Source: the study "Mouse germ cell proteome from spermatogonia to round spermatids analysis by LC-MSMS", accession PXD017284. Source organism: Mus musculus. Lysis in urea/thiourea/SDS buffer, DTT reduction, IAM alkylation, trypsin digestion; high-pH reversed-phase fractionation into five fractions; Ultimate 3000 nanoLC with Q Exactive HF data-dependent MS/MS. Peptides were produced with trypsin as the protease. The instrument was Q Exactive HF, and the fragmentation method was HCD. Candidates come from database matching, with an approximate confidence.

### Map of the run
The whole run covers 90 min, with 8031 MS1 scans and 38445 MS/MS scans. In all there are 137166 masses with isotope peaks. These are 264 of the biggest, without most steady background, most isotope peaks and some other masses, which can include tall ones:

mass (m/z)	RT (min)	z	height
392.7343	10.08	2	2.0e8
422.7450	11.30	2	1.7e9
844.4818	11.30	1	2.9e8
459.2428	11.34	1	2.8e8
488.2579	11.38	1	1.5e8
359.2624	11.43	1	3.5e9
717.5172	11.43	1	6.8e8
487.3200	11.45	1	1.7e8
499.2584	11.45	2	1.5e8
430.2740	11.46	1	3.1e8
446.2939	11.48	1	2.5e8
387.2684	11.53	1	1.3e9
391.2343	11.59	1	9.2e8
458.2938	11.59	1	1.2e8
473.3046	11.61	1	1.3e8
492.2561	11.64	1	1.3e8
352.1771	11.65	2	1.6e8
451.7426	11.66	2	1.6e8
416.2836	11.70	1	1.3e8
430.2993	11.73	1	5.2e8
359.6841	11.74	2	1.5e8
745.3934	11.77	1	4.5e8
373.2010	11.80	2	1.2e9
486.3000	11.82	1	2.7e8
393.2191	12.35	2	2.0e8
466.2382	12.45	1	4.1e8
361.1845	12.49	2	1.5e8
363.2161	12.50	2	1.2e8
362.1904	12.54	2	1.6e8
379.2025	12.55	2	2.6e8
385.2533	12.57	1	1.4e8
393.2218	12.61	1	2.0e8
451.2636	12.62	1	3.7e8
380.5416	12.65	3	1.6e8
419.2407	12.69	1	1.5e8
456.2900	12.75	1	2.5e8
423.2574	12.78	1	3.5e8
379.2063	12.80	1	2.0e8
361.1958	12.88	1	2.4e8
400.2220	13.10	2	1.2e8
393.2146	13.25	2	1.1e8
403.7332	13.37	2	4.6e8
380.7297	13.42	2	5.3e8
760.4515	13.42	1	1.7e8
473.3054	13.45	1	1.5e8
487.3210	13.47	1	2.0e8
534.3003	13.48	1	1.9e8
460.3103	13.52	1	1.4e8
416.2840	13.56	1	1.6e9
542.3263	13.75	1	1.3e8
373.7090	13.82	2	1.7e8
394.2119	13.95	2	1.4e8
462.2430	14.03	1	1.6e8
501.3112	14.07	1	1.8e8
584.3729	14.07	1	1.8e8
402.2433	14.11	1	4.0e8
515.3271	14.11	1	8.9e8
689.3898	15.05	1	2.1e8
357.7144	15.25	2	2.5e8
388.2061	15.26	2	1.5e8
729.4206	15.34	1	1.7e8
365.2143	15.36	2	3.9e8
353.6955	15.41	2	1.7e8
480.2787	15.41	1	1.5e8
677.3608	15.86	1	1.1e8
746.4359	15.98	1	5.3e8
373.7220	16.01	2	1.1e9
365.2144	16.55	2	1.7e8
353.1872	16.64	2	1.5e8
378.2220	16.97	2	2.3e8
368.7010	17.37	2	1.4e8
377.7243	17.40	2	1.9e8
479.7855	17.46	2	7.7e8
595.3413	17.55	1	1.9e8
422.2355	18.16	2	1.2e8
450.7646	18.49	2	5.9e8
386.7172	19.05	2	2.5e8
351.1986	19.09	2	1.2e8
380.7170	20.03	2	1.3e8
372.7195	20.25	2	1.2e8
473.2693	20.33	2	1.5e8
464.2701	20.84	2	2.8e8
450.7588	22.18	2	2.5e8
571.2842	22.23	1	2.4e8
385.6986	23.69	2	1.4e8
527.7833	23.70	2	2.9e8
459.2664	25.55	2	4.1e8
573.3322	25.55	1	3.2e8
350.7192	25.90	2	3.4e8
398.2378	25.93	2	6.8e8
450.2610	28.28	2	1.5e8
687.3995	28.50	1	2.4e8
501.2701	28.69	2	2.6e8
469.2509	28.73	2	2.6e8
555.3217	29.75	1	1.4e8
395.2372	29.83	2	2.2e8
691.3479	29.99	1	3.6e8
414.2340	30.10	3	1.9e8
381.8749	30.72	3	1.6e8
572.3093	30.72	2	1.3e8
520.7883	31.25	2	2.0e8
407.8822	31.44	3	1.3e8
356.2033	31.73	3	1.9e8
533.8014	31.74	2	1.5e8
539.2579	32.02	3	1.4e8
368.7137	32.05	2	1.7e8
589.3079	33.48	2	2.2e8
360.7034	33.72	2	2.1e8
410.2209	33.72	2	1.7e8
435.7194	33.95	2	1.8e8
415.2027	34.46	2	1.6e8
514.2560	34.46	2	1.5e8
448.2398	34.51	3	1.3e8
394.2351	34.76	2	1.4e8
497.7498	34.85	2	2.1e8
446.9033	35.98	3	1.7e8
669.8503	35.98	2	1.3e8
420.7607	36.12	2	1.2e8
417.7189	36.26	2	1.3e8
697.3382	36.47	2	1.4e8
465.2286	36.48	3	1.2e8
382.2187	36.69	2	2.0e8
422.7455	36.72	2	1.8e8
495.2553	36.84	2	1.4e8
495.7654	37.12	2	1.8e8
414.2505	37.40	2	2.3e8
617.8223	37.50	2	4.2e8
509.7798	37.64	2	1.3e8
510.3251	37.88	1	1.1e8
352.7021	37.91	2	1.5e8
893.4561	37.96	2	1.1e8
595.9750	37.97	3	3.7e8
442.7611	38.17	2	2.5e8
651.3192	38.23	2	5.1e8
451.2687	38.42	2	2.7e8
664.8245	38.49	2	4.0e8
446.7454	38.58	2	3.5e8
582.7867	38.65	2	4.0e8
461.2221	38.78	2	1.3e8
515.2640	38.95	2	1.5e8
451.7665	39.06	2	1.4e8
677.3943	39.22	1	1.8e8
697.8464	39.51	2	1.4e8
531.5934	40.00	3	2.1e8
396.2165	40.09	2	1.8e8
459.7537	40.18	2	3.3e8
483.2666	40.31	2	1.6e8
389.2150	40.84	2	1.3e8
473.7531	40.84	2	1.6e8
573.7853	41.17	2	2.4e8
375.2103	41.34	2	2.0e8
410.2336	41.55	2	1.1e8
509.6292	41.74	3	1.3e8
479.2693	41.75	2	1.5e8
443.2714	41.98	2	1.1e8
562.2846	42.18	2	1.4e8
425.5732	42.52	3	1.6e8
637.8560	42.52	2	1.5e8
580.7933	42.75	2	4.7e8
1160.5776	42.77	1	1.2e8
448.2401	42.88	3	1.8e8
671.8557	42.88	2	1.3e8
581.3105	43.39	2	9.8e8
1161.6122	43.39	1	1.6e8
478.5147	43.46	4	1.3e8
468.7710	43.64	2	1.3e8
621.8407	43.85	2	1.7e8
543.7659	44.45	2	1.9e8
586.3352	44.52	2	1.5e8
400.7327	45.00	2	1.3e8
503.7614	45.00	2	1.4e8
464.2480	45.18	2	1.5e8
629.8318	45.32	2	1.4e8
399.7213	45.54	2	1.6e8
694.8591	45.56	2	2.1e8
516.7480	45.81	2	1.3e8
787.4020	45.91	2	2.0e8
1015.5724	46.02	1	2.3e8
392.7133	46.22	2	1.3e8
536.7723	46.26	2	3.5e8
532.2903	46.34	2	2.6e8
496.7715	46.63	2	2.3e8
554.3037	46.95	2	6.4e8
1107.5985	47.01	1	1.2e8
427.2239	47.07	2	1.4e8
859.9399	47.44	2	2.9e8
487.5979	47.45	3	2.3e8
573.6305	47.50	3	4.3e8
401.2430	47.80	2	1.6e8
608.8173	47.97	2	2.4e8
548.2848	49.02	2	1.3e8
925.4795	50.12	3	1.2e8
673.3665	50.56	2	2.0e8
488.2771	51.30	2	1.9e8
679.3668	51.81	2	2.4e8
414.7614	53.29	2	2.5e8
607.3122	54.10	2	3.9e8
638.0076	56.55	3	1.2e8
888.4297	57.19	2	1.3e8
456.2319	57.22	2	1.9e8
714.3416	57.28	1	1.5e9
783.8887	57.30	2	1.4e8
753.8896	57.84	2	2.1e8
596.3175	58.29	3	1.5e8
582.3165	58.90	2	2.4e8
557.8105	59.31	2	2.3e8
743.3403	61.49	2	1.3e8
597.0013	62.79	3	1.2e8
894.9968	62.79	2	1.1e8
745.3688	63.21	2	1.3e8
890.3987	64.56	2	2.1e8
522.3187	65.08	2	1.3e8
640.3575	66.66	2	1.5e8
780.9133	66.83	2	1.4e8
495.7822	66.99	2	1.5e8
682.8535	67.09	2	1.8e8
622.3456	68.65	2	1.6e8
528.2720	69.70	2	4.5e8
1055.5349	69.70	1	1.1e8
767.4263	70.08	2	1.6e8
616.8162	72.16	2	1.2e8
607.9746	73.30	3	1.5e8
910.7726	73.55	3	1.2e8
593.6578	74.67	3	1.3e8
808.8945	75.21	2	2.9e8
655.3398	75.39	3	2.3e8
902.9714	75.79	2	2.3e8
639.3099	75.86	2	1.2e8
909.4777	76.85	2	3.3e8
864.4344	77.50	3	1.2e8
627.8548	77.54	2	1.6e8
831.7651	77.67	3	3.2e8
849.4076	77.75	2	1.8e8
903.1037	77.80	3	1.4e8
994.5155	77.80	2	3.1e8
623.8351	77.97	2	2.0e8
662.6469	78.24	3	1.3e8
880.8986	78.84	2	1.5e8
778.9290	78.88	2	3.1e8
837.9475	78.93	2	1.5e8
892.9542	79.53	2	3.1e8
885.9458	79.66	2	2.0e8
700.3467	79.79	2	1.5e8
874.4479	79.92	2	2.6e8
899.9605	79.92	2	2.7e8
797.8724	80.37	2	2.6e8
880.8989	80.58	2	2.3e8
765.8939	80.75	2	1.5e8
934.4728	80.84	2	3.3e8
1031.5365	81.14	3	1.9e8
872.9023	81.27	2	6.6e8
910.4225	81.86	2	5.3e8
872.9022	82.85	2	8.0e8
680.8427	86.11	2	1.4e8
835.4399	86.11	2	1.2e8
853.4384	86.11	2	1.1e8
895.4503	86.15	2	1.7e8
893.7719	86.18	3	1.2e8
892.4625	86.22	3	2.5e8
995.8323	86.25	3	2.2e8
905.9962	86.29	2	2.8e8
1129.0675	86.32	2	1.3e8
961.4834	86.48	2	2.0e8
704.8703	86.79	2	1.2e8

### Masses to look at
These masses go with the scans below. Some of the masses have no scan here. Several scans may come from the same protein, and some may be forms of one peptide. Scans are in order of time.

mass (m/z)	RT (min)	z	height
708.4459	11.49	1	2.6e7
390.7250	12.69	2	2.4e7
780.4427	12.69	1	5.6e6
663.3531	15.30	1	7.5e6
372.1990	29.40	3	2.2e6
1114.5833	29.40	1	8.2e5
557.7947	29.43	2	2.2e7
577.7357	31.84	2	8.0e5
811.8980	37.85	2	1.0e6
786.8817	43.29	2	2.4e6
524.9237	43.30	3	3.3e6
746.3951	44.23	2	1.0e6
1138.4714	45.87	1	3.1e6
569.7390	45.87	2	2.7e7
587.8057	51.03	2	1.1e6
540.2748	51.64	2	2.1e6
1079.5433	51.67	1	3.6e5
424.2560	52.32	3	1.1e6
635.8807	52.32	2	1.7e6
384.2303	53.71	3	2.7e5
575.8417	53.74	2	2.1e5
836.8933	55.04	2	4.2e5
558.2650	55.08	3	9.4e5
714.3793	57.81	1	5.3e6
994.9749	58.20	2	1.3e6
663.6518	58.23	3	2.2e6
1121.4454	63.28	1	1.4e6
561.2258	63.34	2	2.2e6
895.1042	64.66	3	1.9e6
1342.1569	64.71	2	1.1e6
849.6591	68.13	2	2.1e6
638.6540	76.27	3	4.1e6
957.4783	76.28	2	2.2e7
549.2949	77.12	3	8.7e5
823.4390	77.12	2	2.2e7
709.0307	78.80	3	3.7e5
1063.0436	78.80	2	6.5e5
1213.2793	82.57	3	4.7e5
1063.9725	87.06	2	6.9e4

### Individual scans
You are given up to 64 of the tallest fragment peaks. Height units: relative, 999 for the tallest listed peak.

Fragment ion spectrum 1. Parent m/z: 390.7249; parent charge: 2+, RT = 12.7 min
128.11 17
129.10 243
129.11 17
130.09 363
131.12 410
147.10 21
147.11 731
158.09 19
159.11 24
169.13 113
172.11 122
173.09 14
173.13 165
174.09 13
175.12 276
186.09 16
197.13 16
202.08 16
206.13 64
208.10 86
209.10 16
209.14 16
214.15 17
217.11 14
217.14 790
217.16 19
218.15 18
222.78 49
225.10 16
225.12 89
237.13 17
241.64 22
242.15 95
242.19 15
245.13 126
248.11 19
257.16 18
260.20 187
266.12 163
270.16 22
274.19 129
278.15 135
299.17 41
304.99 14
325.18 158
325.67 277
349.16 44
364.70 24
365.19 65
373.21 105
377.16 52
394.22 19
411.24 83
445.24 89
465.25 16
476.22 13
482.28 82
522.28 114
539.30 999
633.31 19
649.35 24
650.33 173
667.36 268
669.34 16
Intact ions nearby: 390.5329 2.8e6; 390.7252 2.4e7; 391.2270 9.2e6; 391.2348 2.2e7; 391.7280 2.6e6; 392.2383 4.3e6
Peak assignments: 175.12 = y1+ +R, 274.19 = y2+ +V, 411.24 = y3+ +H, 482.28 = y4+ +A, 241.64 = y4++, 539.30 = y5+ +G, 270.16 = y5++, 667.36 = y6+ +Q, 242.15 = b2+ +LQ, 299.17 = b3+ +G, 158.09 = y1-NH3+, 257.16 = y2-NH3+, 394.22 = y3-NH3+, 465.25 = y4-NH3+, 522.28 = y5-NH3+, 650.33 = y6-NH3+, 325.67 = y6-NH3++, 225.12 = b2-NH3+, 245.13 = b5-H2O++, 214.15 = a2+, 266.12 = internal-GAH, 365.19 = internal-GAHV, 129.11 = immonium R
Candidate: LQGAHVR
Certainty: high
From: Histidine--tRNA ligase, cytoplasmic (Hars1, Q61035)

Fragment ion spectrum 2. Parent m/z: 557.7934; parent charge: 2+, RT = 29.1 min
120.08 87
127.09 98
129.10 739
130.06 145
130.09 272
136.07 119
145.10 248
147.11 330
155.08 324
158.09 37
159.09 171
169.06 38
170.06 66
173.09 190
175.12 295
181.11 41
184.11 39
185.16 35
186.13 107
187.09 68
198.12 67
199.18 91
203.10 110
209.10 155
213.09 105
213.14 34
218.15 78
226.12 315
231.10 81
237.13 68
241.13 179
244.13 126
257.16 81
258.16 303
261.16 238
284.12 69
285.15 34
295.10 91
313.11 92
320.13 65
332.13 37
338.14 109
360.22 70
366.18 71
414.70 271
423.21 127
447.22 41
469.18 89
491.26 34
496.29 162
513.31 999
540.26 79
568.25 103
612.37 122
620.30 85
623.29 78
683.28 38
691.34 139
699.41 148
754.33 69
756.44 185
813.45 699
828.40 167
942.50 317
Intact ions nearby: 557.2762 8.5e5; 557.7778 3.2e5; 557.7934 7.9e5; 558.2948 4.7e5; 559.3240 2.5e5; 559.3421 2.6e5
Peak assignments: 175.12 = y1+ +R, 513.31 = y4+ +PQI, 699.41 = y6+ +SV, 756.44 = y7+ +G, 813.45 = y8+ +G, 942.50 = y9+ +E, 173.09 = b2+ +AT, 158.09 = y1-NH3+, 496.29 = y4-NH3+, 155.08 = b2-H2O+, 284.12 = b3-H2O+, 145.10 = a2+, 226.12 = internal-GSV-H2O, 244.13 = internal-GSV
Candidate: ATEGGSVPQIR
Certainty: high
From: Apoptosis-inducing factor 1, mitochondrial (Aifm1, Q9Z0X1)

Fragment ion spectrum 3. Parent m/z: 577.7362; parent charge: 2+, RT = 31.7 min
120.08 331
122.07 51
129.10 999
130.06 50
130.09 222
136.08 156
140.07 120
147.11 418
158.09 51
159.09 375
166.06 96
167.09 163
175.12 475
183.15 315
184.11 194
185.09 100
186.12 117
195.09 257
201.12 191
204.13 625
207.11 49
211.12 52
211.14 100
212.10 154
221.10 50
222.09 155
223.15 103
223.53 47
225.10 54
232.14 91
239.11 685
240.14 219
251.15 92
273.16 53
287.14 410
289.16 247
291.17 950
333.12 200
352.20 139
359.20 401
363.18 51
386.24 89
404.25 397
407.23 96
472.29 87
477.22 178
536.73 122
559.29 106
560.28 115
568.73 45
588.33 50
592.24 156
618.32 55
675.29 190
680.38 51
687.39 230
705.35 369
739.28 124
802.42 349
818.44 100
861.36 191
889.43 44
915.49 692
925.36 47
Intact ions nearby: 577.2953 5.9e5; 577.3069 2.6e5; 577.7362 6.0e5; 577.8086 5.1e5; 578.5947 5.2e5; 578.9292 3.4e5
Peak assignments: 175.12 = y1+ +R, 232.14 = y2+ +G, 363.18 = y3+ +M, 477.22 = y4+ +N, 239.11 = y4++, 592.24 = y5+ +D, 739.28 = y6+ +M[Oxidation], 925.36 = y7+ +W, 158.09 = y1-NH3+, 675.29 = y6-CH4SO+, 861.36 = y7-CH4SO+, 212.10 = b2-H2O+, 568.73 = prec-H2O++, 159.09 = immonium W
Candidate: QTWM[Oxidation]DNMGR
Certainty: high
From: DNA topoisomerase 2-alpha (Top2a, Q01320)

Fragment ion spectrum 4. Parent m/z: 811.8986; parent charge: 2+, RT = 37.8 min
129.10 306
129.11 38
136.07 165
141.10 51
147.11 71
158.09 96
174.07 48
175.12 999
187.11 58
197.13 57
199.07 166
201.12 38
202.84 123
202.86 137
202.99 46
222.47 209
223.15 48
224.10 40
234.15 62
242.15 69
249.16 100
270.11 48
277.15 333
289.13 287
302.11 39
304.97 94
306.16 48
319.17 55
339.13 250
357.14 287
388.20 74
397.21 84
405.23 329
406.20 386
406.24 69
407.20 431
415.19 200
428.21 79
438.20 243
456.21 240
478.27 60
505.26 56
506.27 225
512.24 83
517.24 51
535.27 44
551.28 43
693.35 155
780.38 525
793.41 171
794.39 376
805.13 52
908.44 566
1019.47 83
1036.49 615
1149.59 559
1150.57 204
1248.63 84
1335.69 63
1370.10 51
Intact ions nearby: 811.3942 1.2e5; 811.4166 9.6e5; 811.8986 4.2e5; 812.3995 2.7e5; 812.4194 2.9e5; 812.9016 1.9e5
Peak assignments: 175.12 = y1+ +R, 319.17 = y3+ +GS, 406.20 = y4+ +S, 693.35 = y7+ +SSL, 780.38 = y8+ +S, 908.44 = y9+ +Q, 1036.49 = y10+ +Q, 1149.59 = y11+ +L, 1248.63 = y12+ +V, 1335.69 = y13+ +S, 158.09 = y1-NH3+, 388.20 = y4-H2O+, 1019.47 = y10-NH3+, 199.07 = b2-H2O+, 270.11 = b3-H2O+, 357.14 = b4-H2O+, 456.21 = b5-H2O+, 187.11 = internal-SV, 201.12 = internal-SL, 242.15 = internal-LQ, 129.11 = immonium R
Candidate: ESASVLQQSSSLSGSR
Certainty: high
From: Transcription initiation factor TFIID subunit 8 (Taf8, Q9EQH4)

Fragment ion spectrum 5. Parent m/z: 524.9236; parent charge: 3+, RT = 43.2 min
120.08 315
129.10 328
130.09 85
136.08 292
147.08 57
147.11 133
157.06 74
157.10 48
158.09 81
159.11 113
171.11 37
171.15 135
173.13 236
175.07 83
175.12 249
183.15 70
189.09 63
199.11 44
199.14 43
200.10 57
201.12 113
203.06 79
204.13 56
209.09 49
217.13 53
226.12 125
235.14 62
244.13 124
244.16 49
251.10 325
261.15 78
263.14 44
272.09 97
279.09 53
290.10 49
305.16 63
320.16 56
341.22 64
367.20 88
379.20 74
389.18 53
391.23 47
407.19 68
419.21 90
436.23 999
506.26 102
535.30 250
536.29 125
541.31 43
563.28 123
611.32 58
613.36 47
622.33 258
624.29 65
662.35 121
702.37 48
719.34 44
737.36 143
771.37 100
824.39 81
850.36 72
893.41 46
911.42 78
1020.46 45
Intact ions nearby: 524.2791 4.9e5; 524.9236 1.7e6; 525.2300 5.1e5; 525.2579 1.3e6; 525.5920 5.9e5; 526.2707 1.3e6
Peak assignments: 175.12 = y1+ +R, 379.20 = y3+ +GF, 436.23 = y4+ +G, 535.30 = y5+ +V, 622.33 = y6+ +S, 737.36 = y7+ +D, 824.39 = y8+ +S, 911.42 = y9+ +S, 244.13 = b2+ +DK, 407.19 = b3+ +Y, 506.26 = b4+ +V, 563.28 = b5+ +G, 662.35 = b6+ +V, 158.09 = y1-NH3+, 305.16 = y2-NH3+, 419.21 = y4-NH3+, 719.34 = y7-H2O+, 893.41 = y9-H2O+, 226.12 = b2-H2O+, 389.18 = b3-H2O+, 1020.46 = b10-H2O+, 129.10 = internal-VG-CO, 147.08 = internal-SS-CO, 157.06 = internal-SS-H2O, 157.10 = internal-VG, 175.07 = internal-SS, 203.06 = internal-SD, 235.14 = internal-YV-CO, 263.14 = internal-YV, 272.09 = internal-SSD-H2O, 290.10 = internal-SSD, 320.16 = internal-YVG, 391.23 = internal-KYV, 120.08 = immonium F, 136.08 = immonium Y
Candidate: DKYVGVSSDSVGGFR
Certainty: high
From: Clathrin interactor 1 (Clint1, Q99KN9)

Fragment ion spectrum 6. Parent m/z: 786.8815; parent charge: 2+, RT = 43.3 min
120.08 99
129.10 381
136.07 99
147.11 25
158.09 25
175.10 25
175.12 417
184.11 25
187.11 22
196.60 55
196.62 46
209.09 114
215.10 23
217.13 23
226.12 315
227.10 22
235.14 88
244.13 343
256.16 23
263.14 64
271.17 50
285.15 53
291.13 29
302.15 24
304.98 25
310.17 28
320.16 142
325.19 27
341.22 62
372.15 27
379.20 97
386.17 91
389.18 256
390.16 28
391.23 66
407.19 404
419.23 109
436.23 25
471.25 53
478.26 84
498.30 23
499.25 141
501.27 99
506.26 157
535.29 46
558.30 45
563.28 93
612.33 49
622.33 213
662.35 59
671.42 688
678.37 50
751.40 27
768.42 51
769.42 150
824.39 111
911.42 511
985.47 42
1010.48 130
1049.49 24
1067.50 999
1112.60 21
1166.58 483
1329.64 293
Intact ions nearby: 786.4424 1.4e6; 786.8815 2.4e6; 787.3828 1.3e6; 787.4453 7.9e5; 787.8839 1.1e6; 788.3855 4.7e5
The same neutral mass as scan 5, at another charge and at about the same time. Recurring here: that scan's b5+, b6+, y1+, y4+, y5+, y6+, y8+ and y9+.
Peak assignments: 175.12 = y1+ +R, 436.23 = y4+ +GGF, 535.29 = y5+ +V, 622.33 = y6+ +S, 824.39 = y8+ +SD, 911.42 = y9+ +S, 1010.48 = y10+ +V, 1067.50 = y11+ +G, 1166.58 = y12+ +V, 1329.64 = y13+ +Y, 244.13 = b2+ +DK, 407.19 = b3+ +Y, 506.26 = b4+ +V, 563.28 = b5+ +G, 662.35 = b6+ +V, 158.09 = y1-NH3+, 1049.49 = y11-H2O+, 226.12 = b2-H2O+, 227.10 = b2-NH3+, 389.18 = b3-H2O+, 390.16 = b3-NH3+, 379.20 = a3+, 478.26 = a4+, 187.11 = internal-VS, 235.14 = internal-YV-CO, 256.16 = internal-VGV, 263.14 = internal-YV, 320.16 = internal-YVG, 391.23 = internal-KYV, 419.23 = internal-YVGV, 120.08 = immonium F, 136.07 = immonium Y
Candidate: DKYVGVSSDSVGGFR
Certainty: high
From: Clathrin interactor 1 (Clint1, Q99KN9)

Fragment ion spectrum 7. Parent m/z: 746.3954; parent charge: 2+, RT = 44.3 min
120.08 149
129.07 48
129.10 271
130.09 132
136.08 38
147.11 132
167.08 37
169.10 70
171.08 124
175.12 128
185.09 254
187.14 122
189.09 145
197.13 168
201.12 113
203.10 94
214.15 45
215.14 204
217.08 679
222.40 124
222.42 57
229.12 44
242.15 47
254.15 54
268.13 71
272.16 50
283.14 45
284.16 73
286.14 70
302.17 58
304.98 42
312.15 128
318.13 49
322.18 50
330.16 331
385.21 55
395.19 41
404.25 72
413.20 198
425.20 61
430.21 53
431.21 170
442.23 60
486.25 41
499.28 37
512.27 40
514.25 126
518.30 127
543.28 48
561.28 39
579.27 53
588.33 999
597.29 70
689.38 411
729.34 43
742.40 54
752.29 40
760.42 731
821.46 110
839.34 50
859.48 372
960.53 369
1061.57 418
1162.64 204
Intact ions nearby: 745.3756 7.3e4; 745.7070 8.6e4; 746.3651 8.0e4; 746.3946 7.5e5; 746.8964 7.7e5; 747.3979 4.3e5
Peak assignments: 147.11 = y1+ +K, 404.25 = y4+ +SGL, 588.33 = y6+ +PS, 689.38 = y7+ +T, 760.42 = y8+ +A, 859.48 = y9+ +V, 960.53 = y10+ +T, 1061.57 = y11+ +T, 1162.64 = y12+ +T, 217.08 = b2+ +TD, 330.16 = b3+ +L, 431.21 = b4+ +T, 129.10 = y1-H2O+, 130.09 = y1-NH3+, 742.40 = y8-H2O+, 312.15 = b3-H2O+, 413.20 = b4-H2O+, 514.25 = b5-H2O+, 189.09 = a2+, 302.17 = a3+, 167.08 = internal-PS-H2O, 185.09 = internal-PS, 187.14 = internal-LT-CO, 197.13 = internal-LT-H2O, 201.12 = internal-TV, 203.10 = internal-TT, 215.14 = internal-LT, 229.12 = internal-DL, 254.15 = internal-TVA-H2O, 268.13 = internal-TPS-H2O, 272.16 = internal-TVA, 286.14 = internal-TPS, 442.23 = internal-PSSGL
Candidate: TDLTTTVATPSSGLK
Certainty: high
From: Histone-lysine N-methyltransferase 2A (Kmt2a, P55200)

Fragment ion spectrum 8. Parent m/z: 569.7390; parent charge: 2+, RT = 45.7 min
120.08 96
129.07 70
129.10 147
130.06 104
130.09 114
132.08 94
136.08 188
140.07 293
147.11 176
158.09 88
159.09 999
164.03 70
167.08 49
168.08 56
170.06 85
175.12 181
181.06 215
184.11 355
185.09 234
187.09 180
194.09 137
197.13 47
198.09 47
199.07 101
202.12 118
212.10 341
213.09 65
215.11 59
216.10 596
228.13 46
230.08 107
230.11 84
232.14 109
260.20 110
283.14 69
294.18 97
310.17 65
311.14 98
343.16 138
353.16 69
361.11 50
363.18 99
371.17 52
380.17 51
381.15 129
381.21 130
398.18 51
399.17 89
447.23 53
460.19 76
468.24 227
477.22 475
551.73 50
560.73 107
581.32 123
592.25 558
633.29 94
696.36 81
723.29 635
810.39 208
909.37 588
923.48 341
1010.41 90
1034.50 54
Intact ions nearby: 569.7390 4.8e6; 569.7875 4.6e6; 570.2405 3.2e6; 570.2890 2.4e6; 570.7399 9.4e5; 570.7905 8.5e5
Compared with scan 3, this peptide measures about 15.99 Da lighter. Shared peaks include scan 3's y1+, y2+, y3+, y4+ and y5+. Shifted by that mass: scan 3's y6+ to 723.29, y7+ to 909.37.
Peak assignments: 175.12 = y1+ +R, 232.14 = y2+ +G, 363.18 = y3+ +M, 477.22 = y4+ +N, 592.25 = y5+ +D, 723.29 = y6+ +M, 909.37 = y7+ +W, 1010.41 = y8+ +T, 230.11 = b2+ +QT, 158.09 = y1-NH3+, 215.11 = y2-NH3+, 460.19 = y4-NH3+, 212.10 = b2-H2O+, 213.09 = b2-NH3+, 398.18 = b3-H2O+, 399.17 = b3-NH3+, 202.12 = a2+, 560.73 = prec-H2O++, 230.08 = internal-DN, 361.11 = internal-MDN, 159.09 = immonium W
Candidate: QTWMDNMGR
Certainty: high
From: DNA topoisomerase 2-alpha (Top2a, Q01320)
Probable second peptide in the scan: SQLNDISSFK/2 at m/z 569.79, with 147.11 = y1+, 216.10 = b2+, 294.18 = y2+, 381.21 = y3+, 468.24 = y4+, 581.32 = y5+, 810.39 = y7+, 923.48 = y8+

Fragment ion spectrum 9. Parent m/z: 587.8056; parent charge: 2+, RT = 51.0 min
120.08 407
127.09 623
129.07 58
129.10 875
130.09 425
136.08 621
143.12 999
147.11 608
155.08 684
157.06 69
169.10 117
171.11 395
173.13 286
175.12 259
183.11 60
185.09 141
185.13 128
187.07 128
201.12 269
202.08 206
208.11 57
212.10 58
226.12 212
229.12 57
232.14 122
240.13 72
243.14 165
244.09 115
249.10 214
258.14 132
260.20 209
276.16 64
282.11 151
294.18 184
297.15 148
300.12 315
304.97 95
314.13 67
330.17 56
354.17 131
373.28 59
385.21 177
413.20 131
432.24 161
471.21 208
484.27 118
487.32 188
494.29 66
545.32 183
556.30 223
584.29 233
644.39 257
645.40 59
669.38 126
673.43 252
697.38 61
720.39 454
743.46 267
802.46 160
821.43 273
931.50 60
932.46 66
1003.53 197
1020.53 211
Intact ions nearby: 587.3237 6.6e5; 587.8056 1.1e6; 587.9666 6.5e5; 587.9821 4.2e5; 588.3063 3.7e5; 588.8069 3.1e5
Peak assignments: 147.11 = y1+ +K, 294.18 = y2+ +F, 494.29 = y4+ +SL, 720.39 = y6+ +PE, 821.43 = y7+ +T, 1020.53 = y9+ +AQ, 155.08 = b2+ +GP, 226.12 = b3+ +A, 354.17 = b4+ +Q, 129.10 = y1-H2O+, 130.09 = y1-NH3+, 932.46 = y8-NH3+, 208.11 = b3-H2O+, 127.09 = a2+, 297.15 = internal-PAQ, 314.13 = internal-PES, 330.17 = internal-ESL, 120.08 = immonium F
Candidate: GPAQTPESLFK
Certainty: high
From: Mitochondrial genome maintenance exonuclease 1 (Mgme1, Q9CXC3)
Probable second peptide in the scan: GLSNESVNLLK/2 at m/z 587.32, with 171.11 = b2+, 258.14 = b3+, 260.20 = y2+, 373.28 = y3+, 487.32 = y4+, 802.46 = y7+, 1003.53 = y9+

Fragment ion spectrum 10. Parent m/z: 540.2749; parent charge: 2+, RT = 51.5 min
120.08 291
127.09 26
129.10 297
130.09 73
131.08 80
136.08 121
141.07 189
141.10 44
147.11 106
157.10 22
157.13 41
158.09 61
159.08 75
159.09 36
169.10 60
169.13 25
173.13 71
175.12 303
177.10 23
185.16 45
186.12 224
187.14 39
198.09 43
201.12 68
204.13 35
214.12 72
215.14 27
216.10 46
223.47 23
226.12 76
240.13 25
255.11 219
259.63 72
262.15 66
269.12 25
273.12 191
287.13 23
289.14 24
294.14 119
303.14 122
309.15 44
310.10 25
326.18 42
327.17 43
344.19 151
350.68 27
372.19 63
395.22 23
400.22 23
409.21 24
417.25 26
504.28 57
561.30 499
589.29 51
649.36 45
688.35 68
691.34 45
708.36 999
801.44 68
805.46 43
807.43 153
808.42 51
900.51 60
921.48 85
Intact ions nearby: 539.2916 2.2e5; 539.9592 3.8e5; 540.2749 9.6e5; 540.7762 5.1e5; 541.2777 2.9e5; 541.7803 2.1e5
Peak assignments: 175.12 = y1+ +R, 417.25 = y3+ +LE, 504.28 = y4+ +S, 561.30 = y5+ +G, 708.36 = y6+ +F, 807.43 = y7+ +V, 921.48 = y8+ +N, 159.08 = b2+ +GT, 273.12 = b3+ +N, 372.19 = b4+ +V, 158.09 = y1-NH3+, 287.13 = y2-NH3+, 400.22 = y3-NH3+, 691.34 = y6-NH3+, 141.07 = b2-H2O+, 255.11 = b3-H2O+, 131.08 = a2+, 344.19 = a4+, 173.13 = internal-SL-CO, 186.12 = internal-NV-CO, 198.09 = internal-TN-H2O, 201.12 = internal-SL, 214.12 = internal-NV, 216.10 = internal-TN, 120.08 = immonium F
Candidate: GTNVFGSLER
Certainty: high
From: Maternal embryonic leucine zipper kinase (Melk, Q61846)

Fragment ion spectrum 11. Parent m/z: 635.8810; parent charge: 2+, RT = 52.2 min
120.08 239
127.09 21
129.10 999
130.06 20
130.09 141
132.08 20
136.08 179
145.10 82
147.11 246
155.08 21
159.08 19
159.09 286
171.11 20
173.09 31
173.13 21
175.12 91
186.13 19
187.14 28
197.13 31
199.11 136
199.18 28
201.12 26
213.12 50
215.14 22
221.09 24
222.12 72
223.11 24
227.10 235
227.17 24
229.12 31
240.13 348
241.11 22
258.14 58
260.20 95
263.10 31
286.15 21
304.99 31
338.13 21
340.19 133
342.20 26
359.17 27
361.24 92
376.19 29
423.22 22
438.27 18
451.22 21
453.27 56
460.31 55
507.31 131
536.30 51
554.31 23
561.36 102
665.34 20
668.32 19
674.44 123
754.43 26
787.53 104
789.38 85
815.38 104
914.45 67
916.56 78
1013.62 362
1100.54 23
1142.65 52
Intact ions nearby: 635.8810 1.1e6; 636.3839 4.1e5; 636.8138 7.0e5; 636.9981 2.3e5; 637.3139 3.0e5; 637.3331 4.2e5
Peak assignments: 147.11 = y1+ +K, 260.20 = y2+ +L, 361.24 = y3+ +T, 460.31 = y4+ +V, 561.36 = y5+ +T, 674.44 = y6+ +I, 787.53 = y7+ +I, 916.56 = y8+ +E, 1013.62 = y9+ +P, 507.31 = y9++, 1142.65 = y10+ +E, 258.14 = b2+ +KE, 129.10 = y1-H2O+, 130.09 = y1-NH3+, 240.13 = b2-H2O+, 241.11 = b2-NH3+, 554.31 = b10-NH3++, 340.19 = internal-PEI, 453.27 = internal-PEII
Candidate: KEPEIITVTLK
Certainty: high
From: Afadin (Afdn, Q9QZQ1)
Probable second peptide in the scan: TAWVFDDKYK/2 at m/z 636.81, with 173.09 = b2+, 359.17 = b3+, 668.32 = y5+, 815.38 = y6+, 914.45 = y7+, 1100.54 = y8+

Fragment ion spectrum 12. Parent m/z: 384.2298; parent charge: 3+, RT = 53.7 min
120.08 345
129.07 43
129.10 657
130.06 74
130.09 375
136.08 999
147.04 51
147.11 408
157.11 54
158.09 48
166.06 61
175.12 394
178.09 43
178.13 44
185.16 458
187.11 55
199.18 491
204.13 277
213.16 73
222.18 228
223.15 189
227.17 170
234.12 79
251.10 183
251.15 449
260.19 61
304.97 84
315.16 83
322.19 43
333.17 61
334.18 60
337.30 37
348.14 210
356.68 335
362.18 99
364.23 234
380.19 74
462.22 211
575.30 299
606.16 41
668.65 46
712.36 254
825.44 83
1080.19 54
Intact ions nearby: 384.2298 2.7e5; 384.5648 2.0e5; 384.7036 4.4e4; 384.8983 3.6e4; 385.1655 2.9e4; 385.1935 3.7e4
Peak assignments: 147.11 = y1+ +K, 204.13 = y2+ +G, 333.17 = y3+ +E, 462.22 = y4+ +E, 575.30 = y5+ +L, 712.36 = y6+ +H, 356.68 = y6++, 825.44 = y7+ +L, 213.16 = b2+ +VL, 129.10 = y1-H2O+, 130.09 = y1-NH3+, 187.11 = y2-NH3+, 315.16 = y3-H2O+, 185.16 = a2+, 362.18 = internal-HLE-H2O, 364.23 = internal-LLH, 380.19 = internal-HLE
Candidate: VLLLHLEEGK
Certainty: high
From: Unconventional myosin-Va (Myo5a, Q99104)

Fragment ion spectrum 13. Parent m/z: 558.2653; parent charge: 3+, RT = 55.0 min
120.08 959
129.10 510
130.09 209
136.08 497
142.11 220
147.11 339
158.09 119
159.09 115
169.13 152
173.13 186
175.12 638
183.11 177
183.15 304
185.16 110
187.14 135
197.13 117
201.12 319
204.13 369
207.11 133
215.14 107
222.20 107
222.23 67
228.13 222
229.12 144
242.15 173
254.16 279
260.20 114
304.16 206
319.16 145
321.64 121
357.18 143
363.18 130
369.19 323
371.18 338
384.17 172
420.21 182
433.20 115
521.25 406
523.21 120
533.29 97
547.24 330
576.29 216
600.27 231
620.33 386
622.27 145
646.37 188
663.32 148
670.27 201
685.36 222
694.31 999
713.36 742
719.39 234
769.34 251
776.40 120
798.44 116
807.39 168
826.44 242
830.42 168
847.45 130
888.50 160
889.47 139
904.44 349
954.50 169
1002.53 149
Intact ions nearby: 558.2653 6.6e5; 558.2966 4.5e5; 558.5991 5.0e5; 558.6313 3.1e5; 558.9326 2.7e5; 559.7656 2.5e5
Peak assignments: 175.12 = y1+ +R, 304.16 = y2+ +E, 433.20 = y3+ +E, 547.24 = y4+ +N, 694.31 = y5+ +F, 807.39 = y6+ +I, 904.44 = y7+ +P, 197.13 = b2+ +VP, 622.27 = b5+ +QHC[Carbamidomethyl], 769.34 = b6+ +F, 158.09 = y1-NH3+, 169.13 = a2+, 363.18 = internal-PQH, 523.21 = internal-PQHC[Carbamidomethyl], 670.27 = internal-PQHC[Carbamidomethyl]F, 120.08 = immonium F
Candidate: VPQHC[Carbamidomethyl]FPIFNEER
Certainty: high
From: Mitochondrial genome maintenance exonuclease 1 (Mgme1, Q9CXC3)

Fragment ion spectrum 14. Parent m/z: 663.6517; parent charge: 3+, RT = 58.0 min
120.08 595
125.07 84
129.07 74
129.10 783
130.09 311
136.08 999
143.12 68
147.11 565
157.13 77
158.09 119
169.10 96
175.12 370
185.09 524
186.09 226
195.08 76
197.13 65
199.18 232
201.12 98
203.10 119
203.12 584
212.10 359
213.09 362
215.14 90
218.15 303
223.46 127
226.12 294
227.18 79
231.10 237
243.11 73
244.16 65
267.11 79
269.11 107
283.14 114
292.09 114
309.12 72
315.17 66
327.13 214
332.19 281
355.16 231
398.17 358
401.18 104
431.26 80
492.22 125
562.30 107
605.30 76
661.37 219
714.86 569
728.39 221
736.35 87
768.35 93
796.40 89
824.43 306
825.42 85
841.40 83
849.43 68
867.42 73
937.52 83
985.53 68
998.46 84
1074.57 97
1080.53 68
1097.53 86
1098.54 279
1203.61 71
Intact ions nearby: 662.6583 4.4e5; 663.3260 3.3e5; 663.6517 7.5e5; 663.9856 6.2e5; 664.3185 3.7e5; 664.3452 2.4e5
Peak assignments: 147.11 = y1+ +K, 218.15 = y2+ +A, 332.19 = y3+ +N, 431.26 = y4+ +V, 562.30 = y5+ +M, 661.37 = y6+ +V, 824.43 = y7+ +Y, 937.52 = y8+ +L, 1074.57 = y9+ +H, 1203.61 = y10+ +E, 714.86 = y12++ +PQ, 796.40 = y13++ +Y, 213.09 = b2+ +DP, 327.13 = b3+ +N, 398.17 = b4+ +A, 129.10 = y1-H2O+, 130.09 = y1-NH3+, 201.12 = y2-NH3+, 315.17 = y3-NH3+, 195.08 = b2-H2O+, 309.12 = b3-H2O+, 185.09 = a2+, 158.09 = internal-NA-CO, 186.09 = internal-NA, 212.10 = internal-PN, 226.12 = internal-PQ, 267.11 = internal-EH, 283.14 = internal-PNA, 355.16 = internal-PQE, 492.22 = internal-PQEH, 605.30 = internal-PQEHL, 136.08 = immonium Y
Candidate: DPNAYPQEHLYVMVNAK
Certainty: high
From: Methylosome subunit pICln (Clns1a, Q61189)

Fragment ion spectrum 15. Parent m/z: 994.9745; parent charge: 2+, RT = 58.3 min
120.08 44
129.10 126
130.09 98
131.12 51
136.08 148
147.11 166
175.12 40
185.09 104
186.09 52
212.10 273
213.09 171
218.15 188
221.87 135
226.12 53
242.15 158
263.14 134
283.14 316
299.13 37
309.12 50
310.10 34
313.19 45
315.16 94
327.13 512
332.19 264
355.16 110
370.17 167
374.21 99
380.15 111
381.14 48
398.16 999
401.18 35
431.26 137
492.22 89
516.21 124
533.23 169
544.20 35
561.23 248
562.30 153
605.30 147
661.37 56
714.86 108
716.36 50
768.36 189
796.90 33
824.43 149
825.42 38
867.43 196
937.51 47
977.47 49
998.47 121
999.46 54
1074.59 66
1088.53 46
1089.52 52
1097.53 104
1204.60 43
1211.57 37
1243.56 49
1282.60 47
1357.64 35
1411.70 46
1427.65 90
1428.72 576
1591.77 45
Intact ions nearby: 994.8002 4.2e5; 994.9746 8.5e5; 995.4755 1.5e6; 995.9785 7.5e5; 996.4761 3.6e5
Same neutral mass as scan 14, at another charge and at about the same time. The peaks in common include that scan's y2+, y3+, y4+, y5+, y6+, y7+, y8+ and y12++.
Peak assignments: 147.11 = y1+ +K, 218.15 = y2+ +A, 332.19 = y3+ +N, 431.26 = y4+ +V, 562.30 = y5+ +M, 661.37 = y6+ +V, 824.43 = y7+ +Y, 937.51 = y8+ +L, 1428.72 = y12+, 714.86 = y12++, 1591.77 = y13+ +Y, 213.09 = b2+ +DP, 327.13 = b3+ +N, 398.16 = b4+ +A, 561.23 = b5+ +Y, 1427.65 = b12+, 129.10 = y1-H2O+, 130.09 = y1-NH3+, 315.16 = y3-NH3+, 1411.70 = y12-NH3+, 309.12 = b3-H2O+, 310.10 = b3-NH3+, 380.15 = b4-H2O+, 381.14 = b4-NH3+, 544.20 = b5-NH3+, 185.09 = a2+, 299.13 = a3+, 370.17 = a4+, 533.23 = a5+, 186.09 = internal-NA, 212.10 = internal-PN, 226.12 = internal-PQ, 263.14 = internal-YV, 283.14 = internal-PNA, 355.16 = internal-PQE, 492.22 = internal-PQEH, 605.30 = internal-PQEHL, 768.36 = internal-PQEHLY, 136.08 = immonium Y
Candidate: DPNAYPQEHLYVMVNAK
Certainty: high
From: Methylosome subunit pICln (Clns1a, Q61189)

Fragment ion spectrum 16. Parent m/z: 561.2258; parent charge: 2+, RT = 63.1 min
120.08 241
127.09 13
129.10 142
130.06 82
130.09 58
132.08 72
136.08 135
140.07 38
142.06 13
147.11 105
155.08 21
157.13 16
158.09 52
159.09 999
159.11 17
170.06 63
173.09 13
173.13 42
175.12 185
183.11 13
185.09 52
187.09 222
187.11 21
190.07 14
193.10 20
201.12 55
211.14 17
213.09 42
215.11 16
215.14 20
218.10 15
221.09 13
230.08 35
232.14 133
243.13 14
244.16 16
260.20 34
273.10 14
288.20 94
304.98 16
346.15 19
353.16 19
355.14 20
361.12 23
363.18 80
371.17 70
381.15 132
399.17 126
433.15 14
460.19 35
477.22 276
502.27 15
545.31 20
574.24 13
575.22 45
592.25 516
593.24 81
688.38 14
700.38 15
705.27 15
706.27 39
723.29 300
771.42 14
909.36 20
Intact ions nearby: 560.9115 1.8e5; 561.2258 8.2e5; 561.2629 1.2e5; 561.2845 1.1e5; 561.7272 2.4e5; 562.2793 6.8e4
Relative to scan 8, this peptide measures about 17.03 Da lighter. The peaks in common include that scan's y1+, y2+, y3+, y4+, y5+, y6+ and y7+. Shifted by that mass: scan 8's b2+ to 213.09.
Peak assignments: 175.12 = y1+ +R, 232.14 = y2+ +G, 363.18 = y3+ +M, 477.22 = y4+ +N, 592.25 = y5+ +D, 723.29 = y6+ +M, 909.36 = y7+ +W, 213.09 = b2+ +[Gln->pyro-Glu]-QT, 399.17 = b3+ +W, 158.09 = y1-NH3+, 215.11 = y2-NH3+, 346.15 = y3-NH3+, 460.19 = y4-NH3+, 574.24 = y5-H2O+, 575.22 = y5-NH3+, 705.27 = y6-H2O+, 706.27 = y6-NH3+, 381.15 = b3-H2O+, 185.09 = a2+, 371.17 = a3+, 230.08 = internal-DN, 361.12 = internal-MDN, 433.15 = internal-WMD, 159.09 = immonium W
Candidate: [Gln->pyro-Glu]-QTWMDNMGR
Certainty: high
From: DNA topoisomerase 2-alpha (Top2a, Q01320)

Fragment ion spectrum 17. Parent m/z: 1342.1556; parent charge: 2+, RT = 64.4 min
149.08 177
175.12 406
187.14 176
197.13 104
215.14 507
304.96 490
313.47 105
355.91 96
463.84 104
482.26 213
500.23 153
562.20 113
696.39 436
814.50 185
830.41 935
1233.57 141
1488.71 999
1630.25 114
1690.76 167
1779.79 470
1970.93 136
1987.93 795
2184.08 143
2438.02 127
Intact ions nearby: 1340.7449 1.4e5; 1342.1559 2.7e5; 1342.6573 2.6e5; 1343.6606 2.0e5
Peak assignments: 175.12 = y1+ +R, 830.41 = y8+, 1233.57 = y12+, 1488.71 = y15+ +PAS, 1690.76 = y17+ +SD, 1987.93 = y20+ +PSL, 2184.08 = y22+ +PV, 215.14 = b2+ +TL, 696.39 = b7+, 1970.93 = y20-NH3+, 197.13 = b2-H2O+, 482.26 = b5-H2O+, 187.14 = a2+, 500.23 = internal-PSLSD
Candidate: TLLGDPVPSLSDPASTSSQPGSQSQAR
Certainty: fairly high
From: Arf-GAP domain and FG repeat-containing protein 2 (Agfg2, Q80WC7)

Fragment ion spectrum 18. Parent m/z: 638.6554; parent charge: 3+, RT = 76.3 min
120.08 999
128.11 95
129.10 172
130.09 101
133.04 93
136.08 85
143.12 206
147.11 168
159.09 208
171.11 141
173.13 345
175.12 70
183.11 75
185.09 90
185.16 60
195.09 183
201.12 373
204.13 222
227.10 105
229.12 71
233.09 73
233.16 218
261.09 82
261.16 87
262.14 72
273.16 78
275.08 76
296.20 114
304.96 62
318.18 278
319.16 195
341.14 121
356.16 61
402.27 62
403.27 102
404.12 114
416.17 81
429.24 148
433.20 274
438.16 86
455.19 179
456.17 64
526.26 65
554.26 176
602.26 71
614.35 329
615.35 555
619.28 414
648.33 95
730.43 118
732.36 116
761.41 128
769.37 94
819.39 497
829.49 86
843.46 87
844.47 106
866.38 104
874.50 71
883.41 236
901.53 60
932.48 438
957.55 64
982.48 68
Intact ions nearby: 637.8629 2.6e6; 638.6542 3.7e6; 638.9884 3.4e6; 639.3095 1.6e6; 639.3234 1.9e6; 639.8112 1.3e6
Peak assignments: 147.11 = y1+ +K, 204.13 = y2+ +G, 319.16 = y3+ +N[Deamidated], 433.20 = y4+ +N, 619.28 = y5+ +W, 732.36 = y6+ +I, 819.39 = y7+ +S, 932.48 = y8+ +I, 201.12 = b2+ +VT, 429.24 = b4+ +ID, 769.37 = b7+ +PEN, 883.41 = b8+ +N, 982.48 = b9+ +V, 129.10 = y1-H2O+, 130.09 = y1-NH3+, 602.26 = y5-NH3+, 183.11 = b2-H2O+, 296.20 = b3-H2O+, 866.38 = b8-NH3+, 173.13 = a2+, 227.10 = internal-PE, 229.12 = internal-ID, 341.14 = internal-PEN, 455.19 = internal-PENN, 456.17 = internal-DPEN, 554.26 = internal-PENNV, 159.09 = immonium W
Candidate: VTIDPENNVISIWNN[Deamidated]GK
Certainty: fairly high
From: DNA topoisomerase 2-alpha (Top2a, Q01320)

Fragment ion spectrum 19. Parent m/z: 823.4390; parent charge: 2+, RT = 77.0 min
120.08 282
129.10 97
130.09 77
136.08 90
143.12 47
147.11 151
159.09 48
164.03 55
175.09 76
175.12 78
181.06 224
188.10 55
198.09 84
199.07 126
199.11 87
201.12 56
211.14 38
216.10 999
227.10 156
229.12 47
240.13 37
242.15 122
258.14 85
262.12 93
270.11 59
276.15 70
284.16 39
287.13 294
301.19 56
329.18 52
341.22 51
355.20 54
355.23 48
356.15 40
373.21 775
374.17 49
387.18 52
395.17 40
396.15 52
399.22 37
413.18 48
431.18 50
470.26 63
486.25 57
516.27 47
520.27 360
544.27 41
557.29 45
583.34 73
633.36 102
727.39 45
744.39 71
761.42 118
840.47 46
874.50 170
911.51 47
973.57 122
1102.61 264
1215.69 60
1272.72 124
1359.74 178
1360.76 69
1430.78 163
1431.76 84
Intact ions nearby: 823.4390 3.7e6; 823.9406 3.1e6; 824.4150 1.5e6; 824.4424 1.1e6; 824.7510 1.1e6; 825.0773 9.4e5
Peak assignments: 147.11 = y1+ +K, 276.15 = y2+ +E, 373.21 = y3+ +P, 520.27 = y4+ +F, 633.36 = y5+ +L, 761.42 = y6+ +Q, 874.50 = y7+ +I, 973.57 = y8+ +V, 1102.61 = y9+ +E, 1215.69 = y10+ +I, 1272.72 = y11+ +G, 1359.74 = y12+ +S, 1430.78 = y13+ +A, 216.10 = b2+ +SQ, 287.13 = b3+ +A, 374.17 = b4+ +S, 431.18 = b5+ +G, 544.27 = b6+ +I, 129.10 = y1-H2O+, 130.09 = y1-NH3+, 258.14 = y2-H2O+, 355.20 = y3-H2O+, 744.39 = y6-NH3+, 198.09 = b2-H2O+, 199.07 = b2-NH3+, 270.11 = b3-NH3+, 356.15 = b4-H2O+, 413.18 = b5-H2O+, 188.10 = a2+, 516.27 = a6+, 199.11 = internal-PE-CO, 201.12 = internal-EV-CO, 227.10 = internal-PE, 229.12 = internal-EV, 242.15 = internal-IQ, 329.18 = internal-ASGI, 341.22 = internal-VIQ, 355.23 = internal-IQL, 387.18 = internal-SGIE, 399.22 = internal-GIEV, 470.26 = internal-EVIQ, 120.08 = immonium F
Candidate: SQASGIEVIQLFPEK
Certainty: high
From: Apoptosis-inducing factor 1, mitochondrial (Aifm1, Q9Z0X1)

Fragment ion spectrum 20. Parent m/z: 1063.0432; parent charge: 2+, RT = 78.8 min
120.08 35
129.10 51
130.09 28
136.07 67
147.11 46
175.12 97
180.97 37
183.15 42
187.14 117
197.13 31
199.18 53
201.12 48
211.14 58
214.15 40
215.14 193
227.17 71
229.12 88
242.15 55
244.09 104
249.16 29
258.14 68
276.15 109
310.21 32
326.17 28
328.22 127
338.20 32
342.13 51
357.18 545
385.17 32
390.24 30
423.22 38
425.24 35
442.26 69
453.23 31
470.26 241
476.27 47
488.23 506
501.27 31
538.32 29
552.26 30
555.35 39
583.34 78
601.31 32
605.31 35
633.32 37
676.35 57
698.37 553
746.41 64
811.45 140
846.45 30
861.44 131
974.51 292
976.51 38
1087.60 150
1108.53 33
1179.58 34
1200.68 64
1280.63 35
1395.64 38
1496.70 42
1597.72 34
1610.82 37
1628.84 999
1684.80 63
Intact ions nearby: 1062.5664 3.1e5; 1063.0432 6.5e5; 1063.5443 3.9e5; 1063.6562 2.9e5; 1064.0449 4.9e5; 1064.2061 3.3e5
Peak assignments: 147.11 = y1+ +K, 276.15 = y2+ +E, 476.27 = y4+ +SL, 605.31 = y5+ +E, 676.35 = y6+ +A, 846.45 = y8+ +AV, 1108.53 = y10+ +DF, 1179.58 = y11+ +A, 1280.63 = y12+ +T, 1395.64 = y13+ +D, 1496.70 = y14+ +T, 1684.80 = y16+ +ST, 215.14 = b2+ +TI, 328.22 = b3+ +L, 129.10 = y1-H2O+, 130.09 = y1-NH3+, 258.14 = y2-H2O+, 976.51 = y9-NH3+, 197.13 = b2-H2O+, 310.21 = b3-H2O+, 187.14 = a2+, 120.08 = immonium F
Candidate: TILLSTTDTADFAVAESLEK
Certainty: high
From: Afadin (Afdn, Q9QZQ1)

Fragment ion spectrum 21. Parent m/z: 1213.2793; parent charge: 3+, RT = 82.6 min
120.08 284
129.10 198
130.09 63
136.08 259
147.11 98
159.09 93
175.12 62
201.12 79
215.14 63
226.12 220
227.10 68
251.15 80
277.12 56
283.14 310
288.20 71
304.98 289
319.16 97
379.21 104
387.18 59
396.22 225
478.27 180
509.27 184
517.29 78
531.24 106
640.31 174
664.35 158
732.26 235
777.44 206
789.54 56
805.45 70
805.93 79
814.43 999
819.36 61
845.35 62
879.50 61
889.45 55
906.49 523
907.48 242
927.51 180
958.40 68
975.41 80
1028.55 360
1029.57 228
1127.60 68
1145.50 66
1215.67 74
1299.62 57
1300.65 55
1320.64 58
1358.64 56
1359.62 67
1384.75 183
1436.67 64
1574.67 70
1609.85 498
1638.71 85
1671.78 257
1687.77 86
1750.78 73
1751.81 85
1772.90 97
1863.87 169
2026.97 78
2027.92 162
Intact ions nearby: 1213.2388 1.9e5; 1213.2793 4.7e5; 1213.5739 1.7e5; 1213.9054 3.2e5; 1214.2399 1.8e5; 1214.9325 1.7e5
Peak assignments: 147.11 = y1+ +K, 517.29 = y4+ +LQE, 814.43 = y7+ +PAE, 927.51 = y8+ +L, 1028.55 = y9+ +T, 1127.60 = y10+ +V, 1384.75 = y13+ +GLS, 1609.85 = y15+ +PQ, 805.45 = y15++, 1772.90 = y16+ +Y, 251.15 = b2+ +LH, 379.21 = b3+ +Q, 478.27 = b4+ +V, 664.35 = b5+ +W, 777.44 = b6+ +L, 906.49 = b7+ +E, 1320.64 = b11+, 819.36 = b14++ +DSD, 1750.78 = b15+ +L, 1863.87 = b16+ +I, 2026.97 = b17+ +Y, 129.10 = y1-H2O+, 130.09 = y1-NH3+, 387.18 = y3-NH3+, 889.45 = b7-NH3+, 201.12 = internal-LS, 215.14 = internal-TL, 226.12 = internal-PQ, 227.10 = internal-EP, 283.14 = internal-PQG, 396.22 = internal-PQGL, 136.08 = immonium Y, 159.09 = immonium W
Candidate: LHQVWLEPEGMDSDLIYPQGLSVTLPAELQEK via the M+2 peak
Certainty: high
From: 5-taurinomethyluridine-[tRNA] synthase subunit MTO1, mitochondrial (Mto1, Q923Z3)

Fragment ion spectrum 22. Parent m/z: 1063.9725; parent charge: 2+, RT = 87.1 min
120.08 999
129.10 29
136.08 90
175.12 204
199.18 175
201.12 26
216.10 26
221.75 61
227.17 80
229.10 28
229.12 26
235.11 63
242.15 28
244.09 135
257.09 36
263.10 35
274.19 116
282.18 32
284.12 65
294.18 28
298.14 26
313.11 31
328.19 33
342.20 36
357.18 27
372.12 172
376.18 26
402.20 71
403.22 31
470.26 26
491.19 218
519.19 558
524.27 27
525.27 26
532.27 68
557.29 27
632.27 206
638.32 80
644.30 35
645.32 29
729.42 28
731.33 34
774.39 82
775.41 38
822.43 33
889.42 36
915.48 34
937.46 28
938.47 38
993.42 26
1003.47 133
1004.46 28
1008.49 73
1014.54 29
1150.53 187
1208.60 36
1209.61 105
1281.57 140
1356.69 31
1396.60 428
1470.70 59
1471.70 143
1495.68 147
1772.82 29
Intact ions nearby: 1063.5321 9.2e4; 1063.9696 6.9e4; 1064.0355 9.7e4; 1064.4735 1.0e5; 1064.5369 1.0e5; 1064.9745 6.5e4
Peak assignments: 175.12 = y1+ +R, 274.19 = y2+ +V, 403.22 = y3+ +E, 532.27 = y4+ +E, 774.39 = y6+ +EI, 889.42 = y7+ +D, 1003.47 = y8+ +N, 1150.53 = y9+ +F, 1281.57 = y10+ +M, 1396.60 = y11+ +D, 1495.68 = y12+ +V, 257.09 = b2+ +C[Pyro-carbamidomethyl]L, 372.12 = b3+ +D, 519.19 = b4+ +F, 632.27 = b5+ +L, 731.33 = b6+ +V, 229.10 = a2+, 491.19 = a4+, 235.11 = internal-DF-CO, 263.10 = internal-DF, 328.19 = internal-LVD, 376.18 = internal-LDF, 120.08 = immonium F
Candidate: C[Pyro-carbamidomethyl]LDFLVDMFNDEIEEVR
Certainty: medium
From: Integrator complex subunit 4 (Ints4, Q8CIM8), if the peptide is right

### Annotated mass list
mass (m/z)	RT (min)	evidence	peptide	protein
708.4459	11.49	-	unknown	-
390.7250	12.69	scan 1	LQGAHVR	Hars1
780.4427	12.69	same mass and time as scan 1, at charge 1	LQGAHVR	Hars1
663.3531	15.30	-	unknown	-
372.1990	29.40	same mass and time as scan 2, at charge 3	ATEGGSVPQIR	Aifm1
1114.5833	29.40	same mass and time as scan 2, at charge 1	ATEGGSVPQIR	Aifm1
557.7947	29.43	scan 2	ATEGGSVPQIR	Aifm1
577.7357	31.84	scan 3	QTWM[Oxidation]DNMGR	Top2a
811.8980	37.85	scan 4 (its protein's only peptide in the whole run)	ESASVLQQSSSLSGSR	Taf8 (rests on one peptide)
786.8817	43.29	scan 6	DKYVGVSSDSVGGFR	Clint1
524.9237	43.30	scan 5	DKYVGVSSDSVGGFR	Clint1
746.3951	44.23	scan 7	TDLTTTVATPSSGLK	Kmt2a
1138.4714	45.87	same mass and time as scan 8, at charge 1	QTWMDNMGR	Top2a
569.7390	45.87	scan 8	QTWMDNMGR	Top2a
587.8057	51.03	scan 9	GPAQTPESLFK	Mgme1
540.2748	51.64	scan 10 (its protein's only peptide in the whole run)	GTNVFGSLER	Melk (rests on one peptide)
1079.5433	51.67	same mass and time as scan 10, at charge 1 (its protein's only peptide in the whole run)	GTNVFGSLER	Melk (rests on one peptide)
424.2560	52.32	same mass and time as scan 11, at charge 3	KEPEIITVTLK	Afdn
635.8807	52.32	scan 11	KEPEIITVTLK	Afdn
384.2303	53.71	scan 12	VLLLHLEEGK	Myo5a
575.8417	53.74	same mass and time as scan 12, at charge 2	VLLLHLEEGK	Myo5a
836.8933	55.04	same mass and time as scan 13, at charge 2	VPQHC[Carbamidomethyl]FPIFNEER	Mgme1
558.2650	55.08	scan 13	VPQHC[Carbamidomethyl]FPIFNEER	Mgme1
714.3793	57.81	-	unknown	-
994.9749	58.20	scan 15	DPNAYPQEHLYVMVNAK	Clns1a
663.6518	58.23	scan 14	DPNAYPQEHLYVMVNAK	Clns1a
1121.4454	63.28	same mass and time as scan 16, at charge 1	[Gln->pyro-Glu]-QTWMDNMGR	Top2a
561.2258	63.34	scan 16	[Gln->pyro-Glu]-QTWMDNMGR	Top2a
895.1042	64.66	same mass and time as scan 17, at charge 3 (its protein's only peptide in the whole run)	TLLGDPVPSLSDPASTSSQPGSQSQAR	Agfg2 (rests on one peptide)
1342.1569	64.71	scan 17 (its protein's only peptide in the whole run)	TLLGDPVPSLSDPASTSSQPGSQSQAR	Agfg2 (rests on one peptide)
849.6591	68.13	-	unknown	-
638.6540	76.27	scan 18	VTIDPENNVISIWNN[Deamidated]GK	Top2a
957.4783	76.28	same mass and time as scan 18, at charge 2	VTIDPENNVISIWNN[Deamidated]GK	Top2a
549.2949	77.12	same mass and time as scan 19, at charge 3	SQASGIEVIQLFPEK	Aifm1
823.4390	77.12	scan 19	SQASGIEVIQLFPEK	Aifm1
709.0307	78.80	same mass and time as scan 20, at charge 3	TILLSTTDTADFAVAESLEK	Afdn
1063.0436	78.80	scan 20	TILLSTTDTADFAVAESLEK	Afdn
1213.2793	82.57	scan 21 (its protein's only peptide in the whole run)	LHQVWLEPEGMDSDLIYPQGLSVTLPAELQEK via the M+2 peak	Mto1 (rests on one peptide)
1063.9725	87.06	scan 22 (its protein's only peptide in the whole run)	C[Pyro-carbamidomethyl]LDFLVDMFNDEIEEVR (uncertain)	Ints4, if the peptide is right (rests on one peptide)

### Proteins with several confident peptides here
- Scans 2 and 19: 2 peptides of Apoptosis-inducing factor 1, mitochondrial (Aifm1, Q9Z0X1). These scans cover residues 116-126 and 322-336 of its 612 residues.
- Scans 3, 8, 16 and 18: 2 peptides of DNA topoisomerase 2-alpha (Top2a, Q01320). These scans cover residues 106-122 and 191-199 of its 1528 residues.
- Scans 9 and 13: 2 peptides of Mitochondrial genome maintenance exonuclease 1 (Mgme1, Q9CXC3). These scans cover residues 61-71 and 94-106 of its 338 residues.
- Scans 11 and 20: 2 peptides of Afadin (Afdn, Q9QZQ1). These scans cover residues 265-284 and 1003-1013 of its 1820 residues.